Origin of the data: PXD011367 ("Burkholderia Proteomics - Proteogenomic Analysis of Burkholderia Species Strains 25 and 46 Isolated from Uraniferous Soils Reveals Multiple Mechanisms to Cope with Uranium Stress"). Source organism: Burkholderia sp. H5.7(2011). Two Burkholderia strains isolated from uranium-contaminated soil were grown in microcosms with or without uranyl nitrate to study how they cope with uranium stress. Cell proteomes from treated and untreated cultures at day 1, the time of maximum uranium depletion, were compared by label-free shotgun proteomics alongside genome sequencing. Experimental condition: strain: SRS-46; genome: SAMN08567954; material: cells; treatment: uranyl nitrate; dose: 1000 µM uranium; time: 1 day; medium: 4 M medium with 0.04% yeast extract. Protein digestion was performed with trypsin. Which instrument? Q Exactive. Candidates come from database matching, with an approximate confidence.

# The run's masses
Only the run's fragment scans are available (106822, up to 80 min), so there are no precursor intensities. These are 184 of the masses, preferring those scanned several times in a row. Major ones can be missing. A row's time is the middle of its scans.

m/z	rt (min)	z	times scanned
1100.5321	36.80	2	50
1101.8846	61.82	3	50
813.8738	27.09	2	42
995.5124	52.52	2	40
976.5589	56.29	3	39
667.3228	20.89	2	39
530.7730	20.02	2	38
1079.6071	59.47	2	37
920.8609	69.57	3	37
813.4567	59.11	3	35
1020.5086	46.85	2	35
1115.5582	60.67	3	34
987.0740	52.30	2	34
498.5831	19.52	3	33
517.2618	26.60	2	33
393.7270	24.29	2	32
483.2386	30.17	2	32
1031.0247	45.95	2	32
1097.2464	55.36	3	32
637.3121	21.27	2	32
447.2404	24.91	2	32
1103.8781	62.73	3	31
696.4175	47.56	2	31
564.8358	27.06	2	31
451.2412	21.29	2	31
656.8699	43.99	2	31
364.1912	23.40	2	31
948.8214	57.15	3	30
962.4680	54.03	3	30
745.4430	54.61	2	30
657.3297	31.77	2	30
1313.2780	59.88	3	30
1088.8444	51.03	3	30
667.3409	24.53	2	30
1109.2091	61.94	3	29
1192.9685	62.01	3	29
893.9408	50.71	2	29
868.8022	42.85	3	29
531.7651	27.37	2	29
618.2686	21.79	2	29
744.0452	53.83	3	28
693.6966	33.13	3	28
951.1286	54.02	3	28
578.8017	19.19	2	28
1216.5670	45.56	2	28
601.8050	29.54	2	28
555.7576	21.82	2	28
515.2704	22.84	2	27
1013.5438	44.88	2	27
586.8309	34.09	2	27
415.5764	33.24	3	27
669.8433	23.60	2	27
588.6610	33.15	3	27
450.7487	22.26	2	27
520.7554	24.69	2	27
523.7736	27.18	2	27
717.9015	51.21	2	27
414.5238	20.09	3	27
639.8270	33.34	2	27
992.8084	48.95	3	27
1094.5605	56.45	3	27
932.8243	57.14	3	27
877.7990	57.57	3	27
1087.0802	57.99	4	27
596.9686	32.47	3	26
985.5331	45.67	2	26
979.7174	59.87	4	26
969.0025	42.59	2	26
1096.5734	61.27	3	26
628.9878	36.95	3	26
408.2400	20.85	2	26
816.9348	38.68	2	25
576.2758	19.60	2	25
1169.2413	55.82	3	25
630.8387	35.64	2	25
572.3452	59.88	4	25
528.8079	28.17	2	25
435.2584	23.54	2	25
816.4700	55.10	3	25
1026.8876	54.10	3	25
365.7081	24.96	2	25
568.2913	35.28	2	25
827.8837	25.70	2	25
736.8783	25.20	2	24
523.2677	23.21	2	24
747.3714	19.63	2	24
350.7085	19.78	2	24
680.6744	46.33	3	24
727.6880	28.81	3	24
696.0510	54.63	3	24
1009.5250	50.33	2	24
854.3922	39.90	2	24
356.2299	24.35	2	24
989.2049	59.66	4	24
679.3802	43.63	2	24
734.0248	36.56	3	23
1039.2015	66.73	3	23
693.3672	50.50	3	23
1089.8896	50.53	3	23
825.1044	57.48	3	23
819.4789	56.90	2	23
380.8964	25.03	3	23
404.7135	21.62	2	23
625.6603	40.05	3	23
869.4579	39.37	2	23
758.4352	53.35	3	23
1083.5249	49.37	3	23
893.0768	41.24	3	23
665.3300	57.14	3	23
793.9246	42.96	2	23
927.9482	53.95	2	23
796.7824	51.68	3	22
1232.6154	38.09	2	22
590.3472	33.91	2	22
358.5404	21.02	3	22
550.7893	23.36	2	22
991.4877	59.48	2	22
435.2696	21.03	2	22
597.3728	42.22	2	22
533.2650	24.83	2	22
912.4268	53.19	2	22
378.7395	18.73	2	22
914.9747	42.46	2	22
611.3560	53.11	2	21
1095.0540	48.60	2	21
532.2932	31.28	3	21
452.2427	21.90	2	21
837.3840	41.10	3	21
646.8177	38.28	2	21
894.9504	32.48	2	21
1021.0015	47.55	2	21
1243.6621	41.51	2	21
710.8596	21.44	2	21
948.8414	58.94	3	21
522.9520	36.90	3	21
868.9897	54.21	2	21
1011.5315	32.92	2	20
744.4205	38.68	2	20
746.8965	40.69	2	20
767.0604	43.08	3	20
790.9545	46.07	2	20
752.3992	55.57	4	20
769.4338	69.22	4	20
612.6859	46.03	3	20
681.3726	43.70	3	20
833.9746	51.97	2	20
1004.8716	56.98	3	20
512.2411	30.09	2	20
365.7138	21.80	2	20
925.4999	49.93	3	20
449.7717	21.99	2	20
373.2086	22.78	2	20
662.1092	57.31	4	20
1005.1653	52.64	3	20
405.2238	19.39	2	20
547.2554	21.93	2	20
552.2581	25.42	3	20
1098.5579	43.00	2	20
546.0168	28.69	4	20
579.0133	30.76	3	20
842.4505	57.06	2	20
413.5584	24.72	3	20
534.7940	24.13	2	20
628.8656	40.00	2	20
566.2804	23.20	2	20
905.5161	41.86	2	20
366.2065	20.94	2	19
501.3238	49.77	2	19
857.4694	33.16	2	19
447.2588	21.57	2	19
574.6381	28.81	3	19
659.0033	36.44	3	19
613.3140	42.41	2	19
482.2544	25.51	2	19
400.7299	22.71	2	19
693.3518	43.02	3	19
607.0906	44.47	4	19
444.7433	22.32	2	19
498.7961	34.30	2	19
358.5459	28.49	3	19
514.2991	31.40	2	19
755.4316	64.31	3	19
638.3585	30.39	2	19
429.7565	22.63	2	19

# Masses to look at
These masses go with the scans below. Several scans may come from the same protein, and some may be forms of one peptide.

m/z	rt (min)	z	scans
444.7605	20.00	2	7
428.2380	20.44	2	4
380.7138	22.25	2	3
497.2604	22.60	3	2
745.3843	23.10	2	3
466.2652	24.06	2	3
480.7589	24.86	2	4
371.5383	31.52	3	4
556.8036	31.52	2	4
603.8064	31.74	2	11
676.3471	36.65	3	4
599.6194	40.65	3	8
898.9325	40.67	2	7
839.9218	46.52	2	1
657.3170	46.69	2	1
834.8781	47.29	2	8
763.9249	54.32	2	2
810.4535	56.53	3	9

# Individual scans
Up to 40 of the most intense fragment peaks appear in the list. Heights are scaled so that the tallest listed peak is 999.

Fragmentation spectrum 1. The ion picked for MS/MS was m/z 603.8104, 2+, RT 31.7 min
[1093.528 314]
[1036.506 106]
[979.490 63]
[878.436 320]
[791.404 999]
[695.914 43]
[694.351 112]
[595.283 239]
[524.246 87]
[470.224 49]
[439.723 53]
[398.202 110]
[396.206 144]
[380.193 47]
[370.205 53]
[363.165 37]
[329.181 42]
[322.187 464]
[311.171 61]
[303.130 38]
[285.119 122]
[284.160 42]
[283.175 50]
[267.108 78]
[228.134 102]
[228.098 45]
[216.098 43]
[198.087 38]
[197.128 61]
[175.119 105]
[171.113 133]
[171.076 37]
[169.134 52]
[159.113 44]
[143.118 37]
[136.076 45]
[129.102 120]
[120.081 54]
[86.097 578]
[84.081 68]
Top candidate: IGGTSPVASDFR (0.99)
Matched peaks:
| m/z | ion |
|---|---|
| 86.097 | immonium L/I |
| 120.081 | immonium F |
| 143.118 | a2+ |
| 169.134 | internal PV-CO |
| 171.113 | b2+ |
| 175.119 | y1+ |
| 197.128 | internal PV |
| 198.087 | internal GGT-H2O |
| 216.098 | internal GGT |
| 228.134 | b3+ |
| 284.160 | internal SPV |
| 303.130 | internal GGTS |
| 311.171 | b4-H2O+ |
| 322.187 | y2+ |
| 329.181 | b4+ |
| 396.206 | y7++ |
| 398.202 | b5-H2O+ |
| 439.723 | y8++ |
| 470.224 | internal PVASD |
| 524.246 | y4+ |
| 595.283 | y5+ |
| 694.351 | y6+ |
| 791.404 | y7+ |
| 878.436 | y8+ |
| 979.490 | y9+ |
| 1036.506 | y10+ |
| 1093.528 | y11+ |

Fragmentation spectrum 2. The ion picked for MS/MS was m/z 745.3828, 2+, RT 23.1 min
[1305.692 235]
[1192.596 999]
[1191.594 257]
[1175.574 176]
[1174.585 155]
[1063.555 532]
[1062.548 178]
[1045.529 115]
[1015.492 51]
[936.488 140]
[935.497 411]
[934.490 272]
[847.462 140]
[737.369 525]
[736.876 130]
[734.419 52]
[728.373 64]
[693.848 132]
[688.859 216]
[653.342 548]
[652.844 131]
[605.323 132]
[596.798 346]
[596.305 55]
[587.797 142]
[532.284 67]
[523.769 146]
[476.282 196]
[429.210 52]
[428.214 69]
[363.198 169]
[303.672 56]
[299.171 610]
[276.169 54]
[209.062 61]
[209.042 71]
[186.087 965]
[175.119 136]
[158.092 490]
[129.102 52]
Top candidate: NAIEQSNKEISTR (0.99)
Matched peaks:
| m/z | ion |
|---|---|
| 158.092 | a2+ |
| 175.119 | y1+ |
| 186.087 | b2+ |
| 276.169 | y2+ |
| 299.171 | b3+ |
| 363.198 | y3+ |
| 428.214 | b4+ |
| 476.282 | y4+ |
| 596.305 | y10++ |
| 605.323 | y5+ |
| 652.844 | y11++ |
| 736.876 | parent-NH3++ |
| 847.462 | y7+ |
| 934.490 | y8+ |
| 1045.529 | y9-NH3+ |
| 1062.548 | y9+ |
| 1191.594 | y10+ |

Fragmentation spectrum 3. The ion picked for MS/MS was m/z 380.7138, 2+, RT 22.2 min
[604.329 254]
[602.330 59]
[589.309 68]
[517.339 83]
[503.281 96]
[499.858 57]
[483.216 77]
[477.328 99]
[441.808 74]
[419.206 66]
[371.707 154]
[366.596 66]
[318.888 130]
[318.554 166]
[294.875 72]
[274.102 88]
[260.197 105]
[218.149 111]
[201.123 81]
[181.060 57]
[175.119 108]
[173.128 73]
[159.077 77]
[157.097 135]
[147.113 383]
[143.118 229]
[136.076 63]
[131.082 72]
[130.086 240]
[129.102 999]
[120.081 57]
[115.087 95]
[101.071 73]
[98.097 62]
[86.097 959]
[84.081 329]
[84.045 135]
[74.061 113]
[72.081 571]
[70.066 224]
Top candidate: GVTGDLAK (0.65)
Matched peaks:
| m/z | ion |
|---|---|
| 72.081 | immonium V |
| 74.061 | immonium T |
| 84.081 | immonium K-NH3 |
| 86.097 | immonium L/I |
| 129.102 | a2+ |
| 130.086 | y1-NH3+ |
| 131.082 | internal TG-CO |
| 147.113 | y1+ |
| 157.097 | b2+ |
| 159.077 | internal TG |
| 201.123 | y2-NH3+ |
| 218.149 | y2+ |
| 274.102 | internal TGD |
| 371.707 | parent-H2O++ |
| 503.281 | y5+ |
| 604.329 | y6+ |

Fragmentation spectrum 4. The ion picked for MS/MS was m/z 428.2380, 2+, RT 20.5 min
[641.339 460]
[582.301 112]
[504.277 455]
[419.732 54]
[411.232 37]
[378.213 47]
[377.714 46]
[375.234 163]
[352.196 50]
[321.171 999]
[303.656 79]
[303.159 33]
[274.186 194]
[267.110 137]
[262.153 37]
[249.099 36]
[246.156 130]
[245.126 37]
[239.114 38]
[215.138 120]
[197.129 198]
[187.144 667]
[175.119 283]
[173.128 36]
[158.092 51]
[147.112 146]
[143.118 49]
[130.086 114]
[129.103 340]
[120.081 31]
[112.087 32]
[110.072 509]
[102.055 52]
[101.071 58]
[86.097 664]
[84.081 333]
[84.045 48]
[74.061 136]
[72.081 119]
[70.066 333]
Top candidate: TLHELSR (0.99)
Matched peaks:
| m/z | ion |
|---|---|
| 74.061 | a1+ |
| 84.045 | immonium E-H2O |
| 86.097 | immonium L/I |
| 102.055 | immonium E |
| 110.072 | immonium H |
| 112.087 | immonium R-NH3 |
| 158.092 | y1-NH3+ |
| 175.119 | y1+ |
| 187.144 | a2+ |
| 197.129 | b2-H2O+ |
| 215.138 | b2+ |
| 239.114 | internal HE-CO |
| 245.126 | y2-NH3+ |
| 249.099 | internal HE-H2O |
| 262.153 | y2+ |
| 267.110 | internal HE |
| 321.171 | y5++ |
| 352.196 | b3+ |
| 375.234 | y3+ |
| 377.714 | y6++ |
| 504.277 | y4+ |
| 641.339 | y5+ |

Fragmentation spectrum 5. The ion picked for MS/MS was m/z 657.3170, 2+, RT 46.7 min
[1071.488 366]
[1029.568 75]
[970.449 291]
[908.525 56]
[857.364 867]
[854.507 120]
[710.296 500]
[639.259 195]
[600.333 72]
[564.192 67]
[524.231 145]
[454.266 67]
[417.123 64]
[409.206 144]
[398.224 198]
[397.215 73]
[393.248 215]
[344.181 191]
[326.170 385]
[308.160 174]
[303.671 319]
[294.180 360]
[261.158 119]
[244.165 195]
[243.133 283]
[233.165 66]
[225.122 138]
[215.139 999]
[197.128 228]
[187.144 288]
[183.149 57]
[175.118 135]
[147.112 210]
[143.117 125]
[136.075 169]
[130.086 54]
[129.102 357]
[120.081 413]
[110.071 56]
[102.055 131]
Top candidate: ELTLFADDDFK (0.99)
Matched peaks:
| m/z | ion |
|---|---|
| 102.055 | a1+ |
| 120.081 | immonium F |
| 129.102 | y1-H2O+ |
| 130.086 | y1-NH3+ |
| 147.112 | y1+ |
| 215.139 | a2+ |
| 225.122 | b2-H2O+ |
| 233.165 | internal LF-CO |
| 243.133 | b2+ |
| 261.158 | internal LF |
| 294.180 | y2+ |
| 326.170 | b3-H2O+ |
| 344.181 | b3+ |
| 409.206 | y3+ |
| 417.123 | internal ADDD |
| 524.231 | y4+ |
| 639.259 | y5+ |
| 710.296 | y6+ |
| 857.364 | y7+ |
| 970.449 | y8+ |
| 1071.488 | y9+ |

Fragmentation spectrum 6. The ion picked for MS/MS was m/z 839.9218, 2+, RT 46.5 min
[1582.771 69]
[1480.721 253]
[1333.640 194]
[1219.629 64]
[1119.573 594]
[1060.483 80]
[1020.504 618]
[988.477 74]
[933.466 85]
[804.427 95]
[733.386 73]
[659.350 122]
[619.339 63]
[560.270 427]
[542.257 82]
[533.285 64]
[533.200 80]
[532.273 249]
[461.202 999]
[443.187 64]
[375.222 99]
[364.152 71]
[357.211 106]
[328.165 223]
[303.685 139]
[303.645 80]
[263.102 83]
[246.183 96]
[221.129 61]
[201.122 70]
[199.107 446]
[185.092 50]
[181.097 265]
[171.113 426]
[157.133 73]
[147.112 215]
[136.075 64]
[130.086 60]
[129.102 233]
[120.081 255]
Top candidate: no peptide assigned

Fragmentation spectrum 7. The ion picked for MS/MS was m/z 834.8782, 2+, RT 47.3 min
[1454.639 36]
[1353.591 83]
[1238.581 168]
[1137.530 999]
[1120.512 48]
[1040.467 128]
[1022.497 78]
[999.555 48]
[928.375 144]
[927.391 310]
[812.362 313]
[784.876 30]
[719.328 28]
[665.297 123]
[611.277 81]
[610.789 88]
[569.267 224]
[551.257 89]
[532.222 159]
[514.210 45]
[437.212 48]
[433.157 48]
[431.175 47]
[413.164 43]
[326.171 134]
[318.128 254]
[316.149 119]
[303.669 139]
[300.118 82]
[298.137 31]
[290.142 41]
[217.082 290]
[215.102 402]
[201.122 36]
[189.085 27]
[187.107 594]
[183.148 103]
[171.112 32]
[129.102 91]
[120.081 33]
Top candidate: DVTDTPLDFNNFRD (0.99)
Matched peaks:
| m/z | ion |
|---|---|
| 120.081 | immonium F |
| 187.107 | a2+ |
| 189.085 | internal TD-CO |
| 201.122 | internal VT |
| 215.102 | b2+ |
| 217.082 | internal TD |
| 290.142 | y2+ |
| 298.137 | b3-H2O+ |
| 300.118 | internal TDT-H2O |
| 316.149 | b3+ |
| 318.128 | internal TDT |
| 326.171 | internal PLD |
| 413.164 | b4-H2O+ |
| 431.175 | b4+ |
| 437.212 | y3+ |
| 514.210 | b5-H2O+ |
| 532.222 | b5+ |
| 551.257 | y4+ |
| 569.267 | y9++ |
| 610.789 | y10-H2O++ |
| 665.297 | y5+ |
| 812.362 | y6+ |
| 927.391 | y7+ |
| 1040.467 | y8+ |
| 1120.512 | y9-NH3+ |
| 1137.530 | y9+ |
| 1238.581 | y10+ |
| 1353.591 | y11+ |
| 1454.639 | y12+ |

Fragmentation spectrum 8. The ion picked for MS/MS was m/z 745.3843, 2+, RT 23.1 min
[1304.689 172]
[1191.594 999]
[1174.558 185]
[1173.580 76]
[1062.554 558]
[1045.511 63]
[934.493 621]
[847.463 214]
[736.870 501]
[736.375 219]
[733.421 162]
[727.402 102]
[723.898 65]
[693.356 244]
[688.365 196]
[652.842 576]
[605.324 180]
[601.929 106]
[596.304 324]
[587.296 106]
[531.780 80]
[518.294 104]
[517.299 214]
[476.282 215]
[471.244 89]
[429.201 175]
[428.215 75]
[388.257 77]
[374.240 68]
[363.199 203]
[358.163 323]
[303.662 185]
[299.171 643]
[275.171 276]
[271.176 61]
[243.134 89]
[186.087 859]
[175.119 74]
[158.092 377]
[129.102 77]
The same precursor as scan 2 and at about the same time. Shared peaks include that scan's y4+, y5+, y7+, y8+, y9+, y10+, y10++ and y11++.
Top candidate: NAIEQSNKEISTR (0.99)
Matched peaks:
| m/z | ion |
|---|---|
| 158.092 | a2+ |
| 175.119 | y1+ |
| 186.087 | b2+ |
| 243.134 | internal IE |
| 271.176 | a3+ |
| 299.171 | b3+ |
| 363.199 | y3+ |
| 428.215 | b4+ |
| 476.282 | y4+ |
| 531.780 | y9++ |
| 587.296 | y10-H2O++ |
| 596.304 | y10++ |
| 605.324 | y5+ |
| 652.842 | y11++ |
| 688.365 | y12++ |
| 733.421 | y6+ |
| 736.375 | parent-H2O++ |
| 736.870 | parent-NH3++ |
| 847.463 | y7+ |
| 934.493 | y8+ |
| 1062.554 | y9+ |
| 1173.580 | y10-H2O+ |
| 1174.558 | y10-NH3+ |
| 1191.594 | y10+ |
| 1304.689 | y11+ |

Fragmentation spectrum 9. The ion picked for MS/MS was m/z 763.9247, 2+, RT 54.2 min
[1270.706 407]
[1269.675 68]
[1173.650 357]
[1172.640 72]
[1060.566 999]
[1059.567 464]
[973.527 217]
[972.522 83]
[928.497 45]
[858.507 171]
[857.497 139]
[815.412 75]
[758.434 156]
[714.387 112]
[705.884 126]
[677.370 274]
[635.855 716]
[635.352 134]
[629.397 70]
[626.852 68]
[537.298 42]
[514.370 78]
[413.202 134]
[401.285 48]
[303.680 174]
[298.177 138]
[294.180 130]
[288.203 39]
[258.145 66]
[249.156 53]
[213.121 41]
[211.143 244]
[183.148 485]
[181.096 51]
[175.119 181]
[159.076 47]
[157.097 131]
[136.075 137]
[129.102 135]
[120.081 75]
Top candidate: VGTPLSDVEDLLIR (0.99)
Matched peaks:
| m/z | ion |
|---|---|
| 129.102 | a2+ |
| 157.097 | b2+ |
| 175.119 | y1+ |
| 258.145 | b3+ |
| 288.203 | y2+ |
| 298.177 | internal PLS |
| 401.285 | y3+ |
| 413.202 | internal PLSD |
| 514.370 | y4+ |
| 537.298 | b6-H2O+ |
| 626.852 | y11-NH3++ |
| 629.397 | y5+ |
| 635.352 | y11++ |
| 677.370 | y12-NH3++ |
| 705.884 | y13-NH3++ |
| 714.387 | y13++ |
| 758.434 | y6+ |
| 857.497 | y7+ |
| 972.522 | y8+ |
| 1059.567 | y9+ |
| 1172.640 | y10+ |

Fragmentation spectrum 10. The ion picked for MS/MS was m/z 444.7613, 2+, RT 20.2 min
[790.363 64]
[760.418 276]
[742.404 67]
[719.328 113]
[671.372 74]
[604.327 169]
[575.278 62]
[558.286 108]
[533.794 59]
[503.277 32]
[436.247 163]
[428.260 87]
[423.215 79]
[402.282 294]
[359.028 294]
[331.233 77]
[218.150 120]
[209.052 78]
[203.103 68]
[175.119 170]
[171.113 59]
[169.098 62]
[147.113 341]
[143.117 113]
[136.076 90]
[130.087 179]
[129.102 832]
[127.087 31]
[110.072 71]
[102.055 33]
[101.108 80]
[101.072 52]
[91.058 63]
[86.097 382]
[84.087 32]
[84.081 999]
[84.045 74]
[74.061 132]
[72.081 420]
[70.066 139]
Top candidate: KGVTGDLAK (0.99)
Matched peaks:
| m/z | ion |
|---|---|
| 72.081 | immonium V |
| 74.061 | immonium T |
| 84.081 | immonium K-NH3 |
| 86.097 | immonium L/I |
| 101.108 | a1+ |
| 129.102 | y1-H2O+ |
| 130.087 | y1-NH3+ |
| 147.113 | y1+ |
| 169.098 | b2-NH3+ |
| 218.150 | y2+ |
| 331.233 | y3+ |
| 436.247 | parent-NH3++ |
| 503.277 | y5+ |
| 558.286 | b6+ |
| 604.327 | y6+ |
| 671.372 | b7+ |
| 742.404 | b8+ |
| 760.418 | y8+ |

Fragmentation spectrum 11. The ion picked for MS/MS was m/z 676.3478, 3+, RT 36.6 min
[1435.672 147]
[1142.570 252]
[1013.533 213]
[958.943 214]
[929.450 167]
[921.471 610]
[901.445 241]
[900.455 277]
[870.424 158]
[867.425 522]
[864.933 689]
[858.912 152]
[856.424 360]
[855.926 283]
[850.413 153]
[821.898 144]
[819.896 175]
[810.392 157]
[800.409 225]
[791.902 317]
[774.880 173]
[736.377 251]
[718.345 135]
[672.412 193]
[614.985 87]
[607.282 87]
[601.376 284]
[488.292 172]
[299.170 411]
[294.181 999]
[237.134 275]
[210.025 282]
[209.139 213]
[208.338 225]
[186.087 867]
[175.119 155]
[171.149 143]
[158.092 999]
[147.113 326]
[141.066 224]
Against scan 8, this peptide measures about 537.27 Da heavier. Recurring here: that scan's b2+ and b3+. Shifted by that mass, divided by the ion's charge: that scan's y3+ to 900.455 (y7+ here), y4+ to 1013.533 (y8+ here), y9++ to 800.409 (y13++ here), y10++ to 864.933 (y14++ here), y11++ to 921.471 (y15++ here).
Top candidate: NAIEQSNKEISTRFDFK (0.99)
Matched peaks:
| m/z | ion |
|---|---|
| 147.113 | y1+ |
| 158.092 | a2+ |
| 186.087 | b2+ |
| 294.181 | y2+ |
| 299.170 | b3+ |
| 736.377 | b13++ |
| 791.902 | y13-NH3++ |
| 800.409 | y13++ |
| 855.926 | y14-H2O++ |
| 856.424 | y14-NH3++ |
| 858.912 | b15-NH3++ |
| 864.933 | y14++ |
| 867.425 | b15++ |
| 900.455 | y7+ |
| 921.471 | y15++ |
| 1013.533 | y8+ |

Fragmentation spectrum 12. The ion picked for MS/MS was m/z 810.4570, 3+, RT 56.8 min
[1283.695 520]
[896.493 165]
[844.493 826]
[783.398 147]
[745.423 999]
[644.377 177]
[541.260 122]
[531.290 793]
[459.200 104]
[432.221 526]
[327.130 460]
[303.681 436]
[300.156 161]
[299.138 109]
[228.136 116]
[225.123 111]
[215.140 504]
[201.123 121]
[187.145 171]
Top candidate: no peptide assigned

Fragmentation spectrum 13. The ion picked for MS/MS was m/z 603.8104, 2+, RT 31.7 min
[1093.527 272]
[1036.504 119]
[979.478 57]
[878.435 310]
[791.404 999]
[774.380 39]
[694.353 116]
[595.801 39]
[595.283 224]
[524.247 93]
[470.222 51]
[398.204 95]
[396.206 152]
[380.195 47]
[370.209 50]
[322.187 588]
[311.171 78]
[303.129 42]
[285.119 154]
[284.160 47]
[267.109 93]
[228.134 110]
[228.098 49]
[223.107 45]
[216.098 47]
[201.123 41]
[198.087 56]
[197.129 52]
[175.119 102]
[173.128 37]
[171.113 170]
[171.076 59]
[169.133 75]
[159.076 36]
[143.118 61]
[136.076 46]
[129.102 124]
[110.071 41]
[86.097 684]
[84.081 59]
Same precursor as scan 1 and at about the same time. Recurring here: scan 1's y5+, y6+, y7+, y7++, y8+, y9+, y10+ and y11+.
Top candidate: IGGTSPVASDFR (0.99)
Matched peaks:
| m/z | ion |
|---|---|
| 86.097 | immonium L/I |
| 143.118 | a2+ |
| 159.076 | internal GT |
| 169.133 | internal PV-CO |
| 171.113 | b2+ |
| 175.119 | y1+ |
| 197.129 | internal PV |
| 198.087 | internal GGT-H2O |
| 216.098 | internal GGT |
| 228.134 | b3+ |
| 284.160 | internal SPV |
| 303.129 | internal GGTS |
| 311.171 | b4-H2O+ |
| 322.187 | y2+ |
| 396.206 | y7++ |
| 398.204 | b5-H2O+ |
| 470.222 | internal PVASD |
| 524.247 | y4+ |
| 595.283 | y5+ |
| 694.353 | y6+ |
| 774.380 | y7-NH3+ |
| 791.404 | y7+ |
| 878.435 | y8+ |
| 979.478 | y9+ |
| 1036.504 | y10+ |
| 1093.527 | y11+ |

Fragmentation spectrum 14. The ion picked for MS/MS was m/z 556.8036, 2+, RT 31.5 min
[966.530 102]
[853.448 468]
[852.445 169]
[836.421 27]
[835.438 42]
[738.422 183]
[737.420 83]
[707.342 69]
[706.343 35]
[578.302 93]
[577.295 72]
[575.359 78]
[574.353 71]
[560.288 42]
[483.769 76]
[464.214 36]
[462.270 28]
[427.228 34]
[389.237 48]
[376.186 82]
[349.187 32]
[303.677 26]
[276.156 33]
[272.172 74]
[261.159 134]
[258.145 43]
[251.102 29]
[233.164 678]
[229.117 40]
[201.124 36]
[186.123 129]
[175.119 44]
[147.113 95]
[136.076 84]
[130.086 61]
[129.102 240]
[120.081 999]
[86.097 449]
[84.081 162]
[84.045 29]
Top candidate: FLDYGKIEK (0.99)
Matched peaks:
| m/z | ion |
|---|---|
| 84.045 | immonium E-H2O |
| 84.081 | immonium K-NH3 |
| 86.097 | immonium L/I |
| 120.081 | immonium F |
| 129.102 | y1-H2O+ |
| 130.086 | y1-NH3+ |
| 136.076 | immonium Y |
| 147.113 | y1+ |
| 186.123 | internal GK |
| 201.124 | internal LD-CO |
| 229.117 | internal LD |
| 233.164 | a2+ |
| 258.145 | y2-H2O+ |
| 261.159 | b2+ |
| 276.156 | y2+ |
| 349.187 | internal YGK |
| 376.186 | b3+ |
| 389.237 | y3+ |
| 462.270 | internal YGKI |
| 464.214 | internal DYGK |
| 574.353 | y5+ |
| 707.342 | b6-NH3+ |
| 737.420 | y6+ |
| 852.445 | y7+ |

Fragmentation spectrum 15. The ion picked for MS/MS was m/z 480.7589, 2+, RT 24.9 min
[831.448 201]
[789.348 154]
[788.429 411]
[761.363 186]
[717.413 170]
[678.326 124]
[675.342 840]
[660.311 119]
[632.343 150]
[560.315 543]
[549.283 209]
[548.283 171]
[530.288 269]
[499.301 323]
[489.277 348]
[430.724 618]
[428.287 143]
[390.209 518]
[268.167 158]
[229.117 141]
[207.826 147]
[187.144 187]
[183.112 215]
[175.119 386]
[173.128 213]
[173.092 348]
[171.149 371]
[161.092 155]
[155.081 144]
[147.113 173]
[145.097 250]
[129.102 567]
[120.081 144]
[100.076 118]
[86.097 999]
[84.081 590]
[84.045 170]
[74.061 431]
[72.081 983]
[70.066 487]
Top candidate: ATLDAVGGTR (0.99)
Matched peaks:
| m/z | ion |
|---|---|
| 72.081 | immonium V |
| 74.061 | immonium T |
| 86.097 | immonium L/I |
| 145.097 | a2+ |
| 155.081 | b2-H2O+ |
| 173.092 | b2+ |
| 175.119 | y1+ |
| 229.117 | internal LD |
| 268.167 | b3-H2O+ |
| 390.209 | y4+ |
| 489.277 | y5+ |
| 560.315 | y6+ |
| 675.342 | y7+ |
| 788.429 | y8+ |

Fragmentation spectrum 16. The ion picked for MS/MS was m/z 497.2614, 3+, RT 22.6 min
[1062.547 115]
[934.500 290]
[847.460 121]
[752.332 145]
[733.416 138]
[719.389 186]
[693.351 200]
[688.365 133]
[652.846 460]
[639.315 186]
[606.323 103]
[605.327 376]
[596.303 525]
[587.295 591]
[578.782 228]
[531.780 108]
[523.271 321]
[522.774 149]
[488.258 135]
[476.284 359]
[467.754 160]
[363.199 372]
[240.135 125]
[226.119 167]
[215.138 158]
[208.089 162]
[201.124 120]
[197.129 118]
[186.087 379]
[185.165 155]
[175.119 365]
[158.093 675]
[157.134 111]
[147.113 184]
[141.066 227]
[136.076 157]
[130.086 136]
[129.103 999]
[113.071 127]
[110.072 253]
Same neutral mass as scan 8, in a different charge state. Recurring here: that scan's y6+, y7+, y8+, y9+, y9++, y10++, y11++ and y12++.
Top candidate: NAIEQSNKEISTR (0.99)
Matched peaks:
| m/z | ion |
|---|---|
| 158.093 | a2+ |
| 175.119 | y1+ |
| 186.087 | b2+ |
| 201.124 | internal IS |
| 363.199 | y3+ |
| 467.754 | y8++ |
| 476.284 | y4+ |
| 522.774 | y9-H2O++ |
| 523.271 | y9-NH3++ |
| 531.780 | y9++ |
| 587.295 | y10-H2O++ |
| 596.303 | y10++ |
| 605.327 | y5+ |
| 652.846 | y11++ |
| 688.365 | y12++ |
| 733.416 | y6+ |
| 847.460 | y7+ |
| 934.500 | y8+ |
| 1062.547 | y9+ |

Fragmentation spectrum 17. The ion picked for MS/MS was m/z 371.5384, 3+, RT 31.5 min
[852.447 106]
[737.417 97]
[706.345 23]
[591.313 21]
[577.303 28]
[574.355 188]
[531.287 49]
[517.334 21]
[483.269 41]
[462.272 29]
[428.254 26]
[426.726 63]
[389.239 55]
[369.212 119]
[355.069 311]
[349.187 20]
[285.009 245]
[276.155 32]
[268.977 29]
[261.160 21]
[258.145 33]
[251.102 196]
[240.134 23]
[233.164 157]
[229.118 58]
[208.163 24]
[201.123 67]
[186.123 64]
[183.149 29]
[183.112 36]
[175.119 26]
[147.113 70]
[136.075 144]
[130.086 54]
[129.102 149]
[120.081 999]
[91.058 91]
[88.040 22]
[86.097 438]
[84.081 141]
The same neutral mass as scan 14, at another charge and at about the same time. Shared peaks include that scan's b2+, y1+, y2+, y3+, y5+, y6+ and y7+.
Top candidate: FLDYGKIEK (0.99)
Matched peaks:
| m/z | ion |
|---|---|
| 84.081 | immonium K-NH3 |
| 86.097 | immonium L/I |
| 88.040 | immonium D |
| 120.081 | immonium F |
| 129.102 | y1-H2O+ |
| 130.086 | y1-NH3+ |
| 136.075 | immonium Y |
| 147.113 | y1+ |
| 186.123 | internal GK |
| 201.123 | internal LD-CO |
| 229.118 | internal LD |
| 233.164 | a2+ |
| 258.145 | y2-H2O+ |
| 261.160 | b2+ |
| 276.155 | y2+ |
| 349.187 | internal YGK |
| 369.212 | y6++ |
| 389.239 | y3+ |
| 426.726 | y7++ |
| 462.272 | internal YGKI |
| 483.269 | y8++ |
| 517.334 | y4+ |
| 574.355 | y5+ |
| 737.417 | y6+ |
| 852.447 | y7+ |

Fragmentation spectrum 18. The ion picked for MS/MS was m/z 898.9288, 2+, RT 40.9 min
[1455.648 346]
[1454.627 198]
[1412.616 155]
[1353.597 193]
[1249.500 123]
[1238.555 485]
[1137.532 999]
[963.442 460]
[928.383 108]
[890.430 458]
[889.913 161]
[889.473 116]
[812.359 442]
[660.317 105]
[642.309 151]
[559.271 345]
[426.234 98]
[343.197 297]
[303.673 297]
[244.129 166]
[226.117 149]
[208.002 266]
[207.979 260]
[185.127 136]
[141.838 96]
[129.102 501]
Compared with scan 7, the neutral mass is about 128.10 Da heavier. Recurring here: that scan's y6+, y9+, y10+, y11+ and y12+. Shifted by that mass: scan 7's b2+ to 343.197 (b3+ here), b4+ to 559.271 (b5+ here), b5+ to 660.317 (b6+ here).
Top candidate: KDVTDTPLDFNNFRD (0.90)
Matched peaks:
| m/z | ion |
|---|---|
| 226.117 | b2-H2O+ |
| 244.129 | b2+ |
| 343.197 | b3+ |
| 426.234 | b4-H2O+ |
| 559.271 | b5+ |
| 642.309 | b6-H2O+ |
| 660.317 | b6+ |
| 812.359 | y6+ |
| 889.913 | parent-H2O++ |
| 1137.532 | y9+ |
| 1238.555 | y10+ |
| 1353.597 | y11+ |
| 1454.627 | y12+ |

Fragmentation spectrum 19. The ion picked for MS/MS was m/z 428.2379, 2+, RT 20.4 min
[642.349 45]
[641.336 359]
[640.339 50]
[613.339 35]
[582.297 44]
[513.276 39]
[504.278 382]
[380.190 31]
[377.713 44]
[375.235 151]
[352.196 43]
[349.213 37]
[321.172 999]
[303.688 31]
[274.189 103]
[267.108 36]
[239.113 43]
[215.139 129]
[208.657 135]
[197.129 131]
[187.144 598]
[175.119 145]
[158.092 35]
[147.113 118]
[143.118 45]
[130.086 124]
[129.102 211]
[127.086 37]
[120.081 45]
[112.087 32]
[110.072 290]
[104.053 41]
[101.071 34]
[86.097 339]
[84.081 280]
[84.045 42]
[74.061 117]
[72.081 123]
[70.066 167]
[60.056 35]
Same precursor as scan 4 and at about the same time. The peaks in common include that scan's b2+, b3+, y1+, y3+, y4+, y5+, y5++ and y6++.
Top candidate: TLHELSR (0.95)
Matched peaks:
| m/z | ion |
|---|---|
| 74.061 | a1+ |
| 84.045 | immonium E-H2O |
| 86.097 | immonium L/I |
| 110.072 | immonium H |
| 112.087 | immonium R-NH3 |
| 158.092 | y1-NH3+ |
| 175.119 | y1+ |
| 187.144 | a2+ |
| 197.129 | b2-H2O+ |
| 215.139 | b2+ |
| 239.113 | internal HE-CO |
| 267.108 | internal HE |
| 321.172 | y5++ |
| 352.196 | b3+ |
| 375.235 | y3+ |
| 377.713 | y6++ |
| 380.190 | internal LHE |
| 504.278 | y4+ |
| 641.336 | y5+ |

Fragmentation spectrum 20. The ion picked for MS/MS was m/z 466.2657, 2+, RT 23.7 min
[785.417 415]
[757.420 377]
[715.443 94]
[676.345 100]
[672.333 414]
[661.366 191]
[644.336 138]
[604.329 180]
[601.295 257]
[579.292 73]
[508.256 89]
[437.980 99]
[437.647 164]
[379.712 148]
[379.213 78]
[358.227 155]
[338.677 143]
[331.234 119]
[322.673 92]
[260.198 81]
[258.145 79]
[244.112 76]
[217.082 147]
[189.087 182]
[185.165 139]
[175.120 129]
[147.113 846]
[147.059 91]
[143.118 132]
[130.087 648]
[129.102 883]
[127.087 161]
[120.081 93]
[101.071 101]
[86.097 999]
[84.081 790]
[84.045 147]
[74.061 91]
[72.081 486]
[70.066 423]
Top candidate: no peptide assigned

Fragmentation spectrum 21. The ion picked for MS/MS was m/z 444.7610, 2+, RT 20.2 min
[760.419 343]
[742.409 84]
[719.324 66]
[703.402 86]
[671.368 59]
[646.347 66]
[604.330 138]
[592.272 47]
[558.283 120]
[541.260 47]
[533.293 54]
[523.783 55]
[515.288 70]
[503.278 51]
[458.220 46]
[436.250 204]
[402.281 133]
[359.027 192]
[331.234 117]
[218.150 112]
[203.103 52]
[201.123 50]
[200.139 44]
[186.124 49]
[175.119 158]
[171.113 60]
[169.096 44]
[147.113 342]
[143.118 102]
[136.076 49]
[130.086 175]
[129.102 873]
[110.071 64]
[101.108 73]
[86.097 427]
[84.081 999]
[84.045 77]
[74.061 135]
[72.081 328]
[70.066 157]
Same precursor as scan 10 and at about the same time. Shared peaks include scan 10's b7+, b8+, y1+, y2+, y3+, y5+, y6+ and y8+.
Top candidate: KGVTGDLAK (0.99)
Matched peaks:
| m/z | ion |
|---|---|
| 72.081 | immonium V |
| 74.061 | immonium T |
| 84.081 | immonium K-NH3 |
| 86.097 | immonium L/I |
| 101.108 | a1+ |
| 129.102 | y1-H2O+ |
| 130.086 | y1-NH3+ |
| 147.113 | y1+ |
| 169.096 | b2-NH3+ |
| 186.124 | b2+ |
| 200.139 | y2-H2O+ |
| 201.123 | y2-NH3+ |
| 218.150 | y2+ |
| 331.234 | y3+ |
| 436.250 | parent-NH3++ |
| 503.278 | y5+ |
| 541.260 | b6-NH3+ |
| 558.283 | b6+ |
| 604.330 | y6+ |
| 671.368 | b7+ |
| 703.402 | y7+ |
| 742.409 | b8+ |
| 760.419 | y8+ |

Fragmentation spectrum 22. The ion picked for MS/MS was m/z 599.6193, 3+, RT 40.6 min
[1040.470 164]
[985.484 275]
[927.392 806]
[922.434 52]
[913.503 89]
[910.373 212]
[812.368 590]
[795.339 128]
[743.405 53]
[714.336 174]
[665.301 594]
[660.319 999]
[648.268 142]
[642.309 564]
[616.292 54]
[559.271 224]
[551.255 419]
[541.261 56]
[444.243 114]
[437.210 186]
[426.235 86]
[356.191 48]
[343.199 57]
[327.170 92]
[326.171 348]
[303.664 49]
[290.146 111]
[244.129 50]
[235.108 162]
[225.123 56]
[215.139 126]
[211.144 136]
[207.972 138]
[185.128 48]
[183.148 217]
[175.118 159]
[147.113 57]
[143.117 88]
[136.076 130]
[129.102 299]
The same neutral mass as scan 18, at another charge and at about the same time. Recurring here: that scan's b2+, b3+, b5+, b6+ and y6+.
Top candidate: KDVTDTPLDFNNFRD (0.99)
Matched peaks:
| m/z | ion |
|---|---|
| 183.148 | internal PL-CO |
| 211.144 | internal PL |
| 244.129 | b2+ |
| 290.146 | y2+ |
| 326.171 | b3-NH3+ |
| 343.199 | b3+ |
| 426.235 | b4-H2O+ |
| 437.210 | y3+ |
| 444.243 | b4+ |
| 541.261 | b5-H2O+ |
| 551.255 | y4+ |
| 559.271 | b5+ |
| 642.309 | b6-H2O+ |
| 648.268 | y5-NH3+ |
| 660.319 | b6+ |
| 665.301 | y5+ |
| 795.339 | y6-NH3+ |
| 812.368 | y6+ |
| 910.373 | y7-NH3+ |
| 927.392 | y7+ |
| 985.484 | b9+ |
| 1040.470 | y8+ |

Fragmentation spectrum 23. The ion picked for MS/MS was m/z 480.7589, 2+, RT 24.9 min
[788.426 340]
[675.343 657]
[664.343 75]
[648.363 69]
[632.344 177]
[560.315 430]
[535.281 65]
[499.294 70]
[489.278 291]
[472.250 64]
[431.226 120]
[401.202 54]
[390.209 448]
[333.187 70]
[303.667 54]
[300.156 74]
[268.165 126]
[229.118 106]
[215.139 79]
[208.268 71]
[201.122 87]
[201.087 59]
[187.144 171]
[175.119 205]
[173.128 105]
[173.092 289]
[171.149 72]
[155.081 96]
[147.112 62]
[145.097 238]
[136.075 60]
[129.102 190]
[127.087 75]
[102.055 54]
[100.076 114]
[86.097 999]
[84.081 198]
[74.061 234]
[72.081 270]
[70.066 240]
The same precursor as scan 15 and at about the same time. The peaks in common include scan 15's b2+, y1+, y4+, y5+, y6+, y7+ and y8+.
Top candidate: ATLDAVGGTR (0.99)
Matched peaks:
| m/z | ion |
|---|---|
| 72.081 | immonium V |
| 74.061 | immonium T |
| 86.097 | immonium L/I |
| 145.097 | a2+ |
| 155.081 | b2-H2O+ |
| 173.092 | b2+ |
| 175.119 | y1+ |
| 187.144 | internal TL-CO |
| 201.122 | internal LD-CO |
| 215.139 | internal TL |
| 229.118 | internal LD |
| 268.165 | b3-H2O+ |
| 300.156 | internal LDA |
| 333.187 | y3+ |
| 390.209 | y4+ |
| 401.202 | b4+ |
| 489.278 | y5+ |
| 560.315 | y6+ |
| 675.343 | y7+ |
| 788.426 | y8+ |

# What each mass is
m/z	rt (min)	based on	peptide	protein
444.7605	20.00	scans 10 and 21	KGVTGDLAK	Nucleotide-binding protein BW685_10405 (A0A1J8V3J8)
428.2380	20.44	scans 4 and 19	TLHELSR	Fis family transcriptional regulator (A0A105J3D2)
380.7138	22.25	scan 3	GVTGDLAK (uncertain)	Nucleotide-binding protein BW685_10405 (A0A1J8V3J8), if the peptide is right
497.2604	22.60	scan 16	NAIEQSNKEISTR	Nucleotide-binding protein BW685_10405 (A0A1J8V3J8)
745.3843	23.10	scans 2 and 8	NAIEQSNKEISTR	Nucleotide-binding protein BW685_10405 (A0A1J8V3J8)
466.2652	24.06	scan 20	unknown	-
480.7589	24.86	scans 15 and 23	ATLDAVGGTR	Fis family transcriptional regulator (A0A105J3D2)
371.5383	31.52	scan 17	FLDYGKIEK	Nucleotide-binding protein BW685_10405 (A0A1J8V3J8)
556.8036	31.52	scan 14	FLDYGKIEK	Nucleotide-binding protein BW685_10405 (A0A1J8V3J8)
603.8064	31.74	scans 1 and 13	IGGTSPVASDFR	Fis family transcriptional regulator (A0A105J3D2)
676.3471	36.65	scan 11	NAIEQSNKEISTRFDFK	Nucleotide-binding protein BW685_10405 (A0A1J8V3J8)
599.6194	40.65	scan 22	KDVTDTPLDFNNFRD	Nucleotide-binding protein BW685_10405 (A0A1J8V3J8)
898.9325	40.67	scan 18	KDVTDTPLDFNNFRD	Nucleotide-binding protein BW685_10405 (A0A1J8V3J8)
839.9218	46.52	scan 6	unknown	-
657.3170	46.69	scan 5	ELTLFADDDFK	Nucleotide-binding protein BW685_10405 (A0A1J8V3J8)
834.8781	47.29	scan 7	DVTDTPLDFNNFRD	Nucleotide-binding protein BW685_10405 (A0A1J8V3J8)
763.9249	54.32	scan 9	VGTPLSDVEDLLIR	Fis family transcriptional regulator (A0A105J3D2)
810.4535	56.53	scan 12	unknown	-

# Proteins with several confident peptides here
- Scans 1, 4, 9, 13, 15, 19 and 23: 4 peptides of Fis family transcriptional regulator (WL73_34205, A0A105J3D2, Burkholderia ubonensis). These scans cover residues 184-190, 273-284 and 414-437 of its 461 residues.
- Scans 2, 5, 7, 8, 10, 11, 14, 16, 17, 18, 21 and 22: 7 peptides of Nucleotide-binding protein BW685_10405 (BW685_10405, A0A1J8V3J8, Burkholderia ubonensis). These scans cover residues 17-33, 45-55, 76-84, 98-106 and 147-161 of its 161 residues. Scan 3 may belong here too.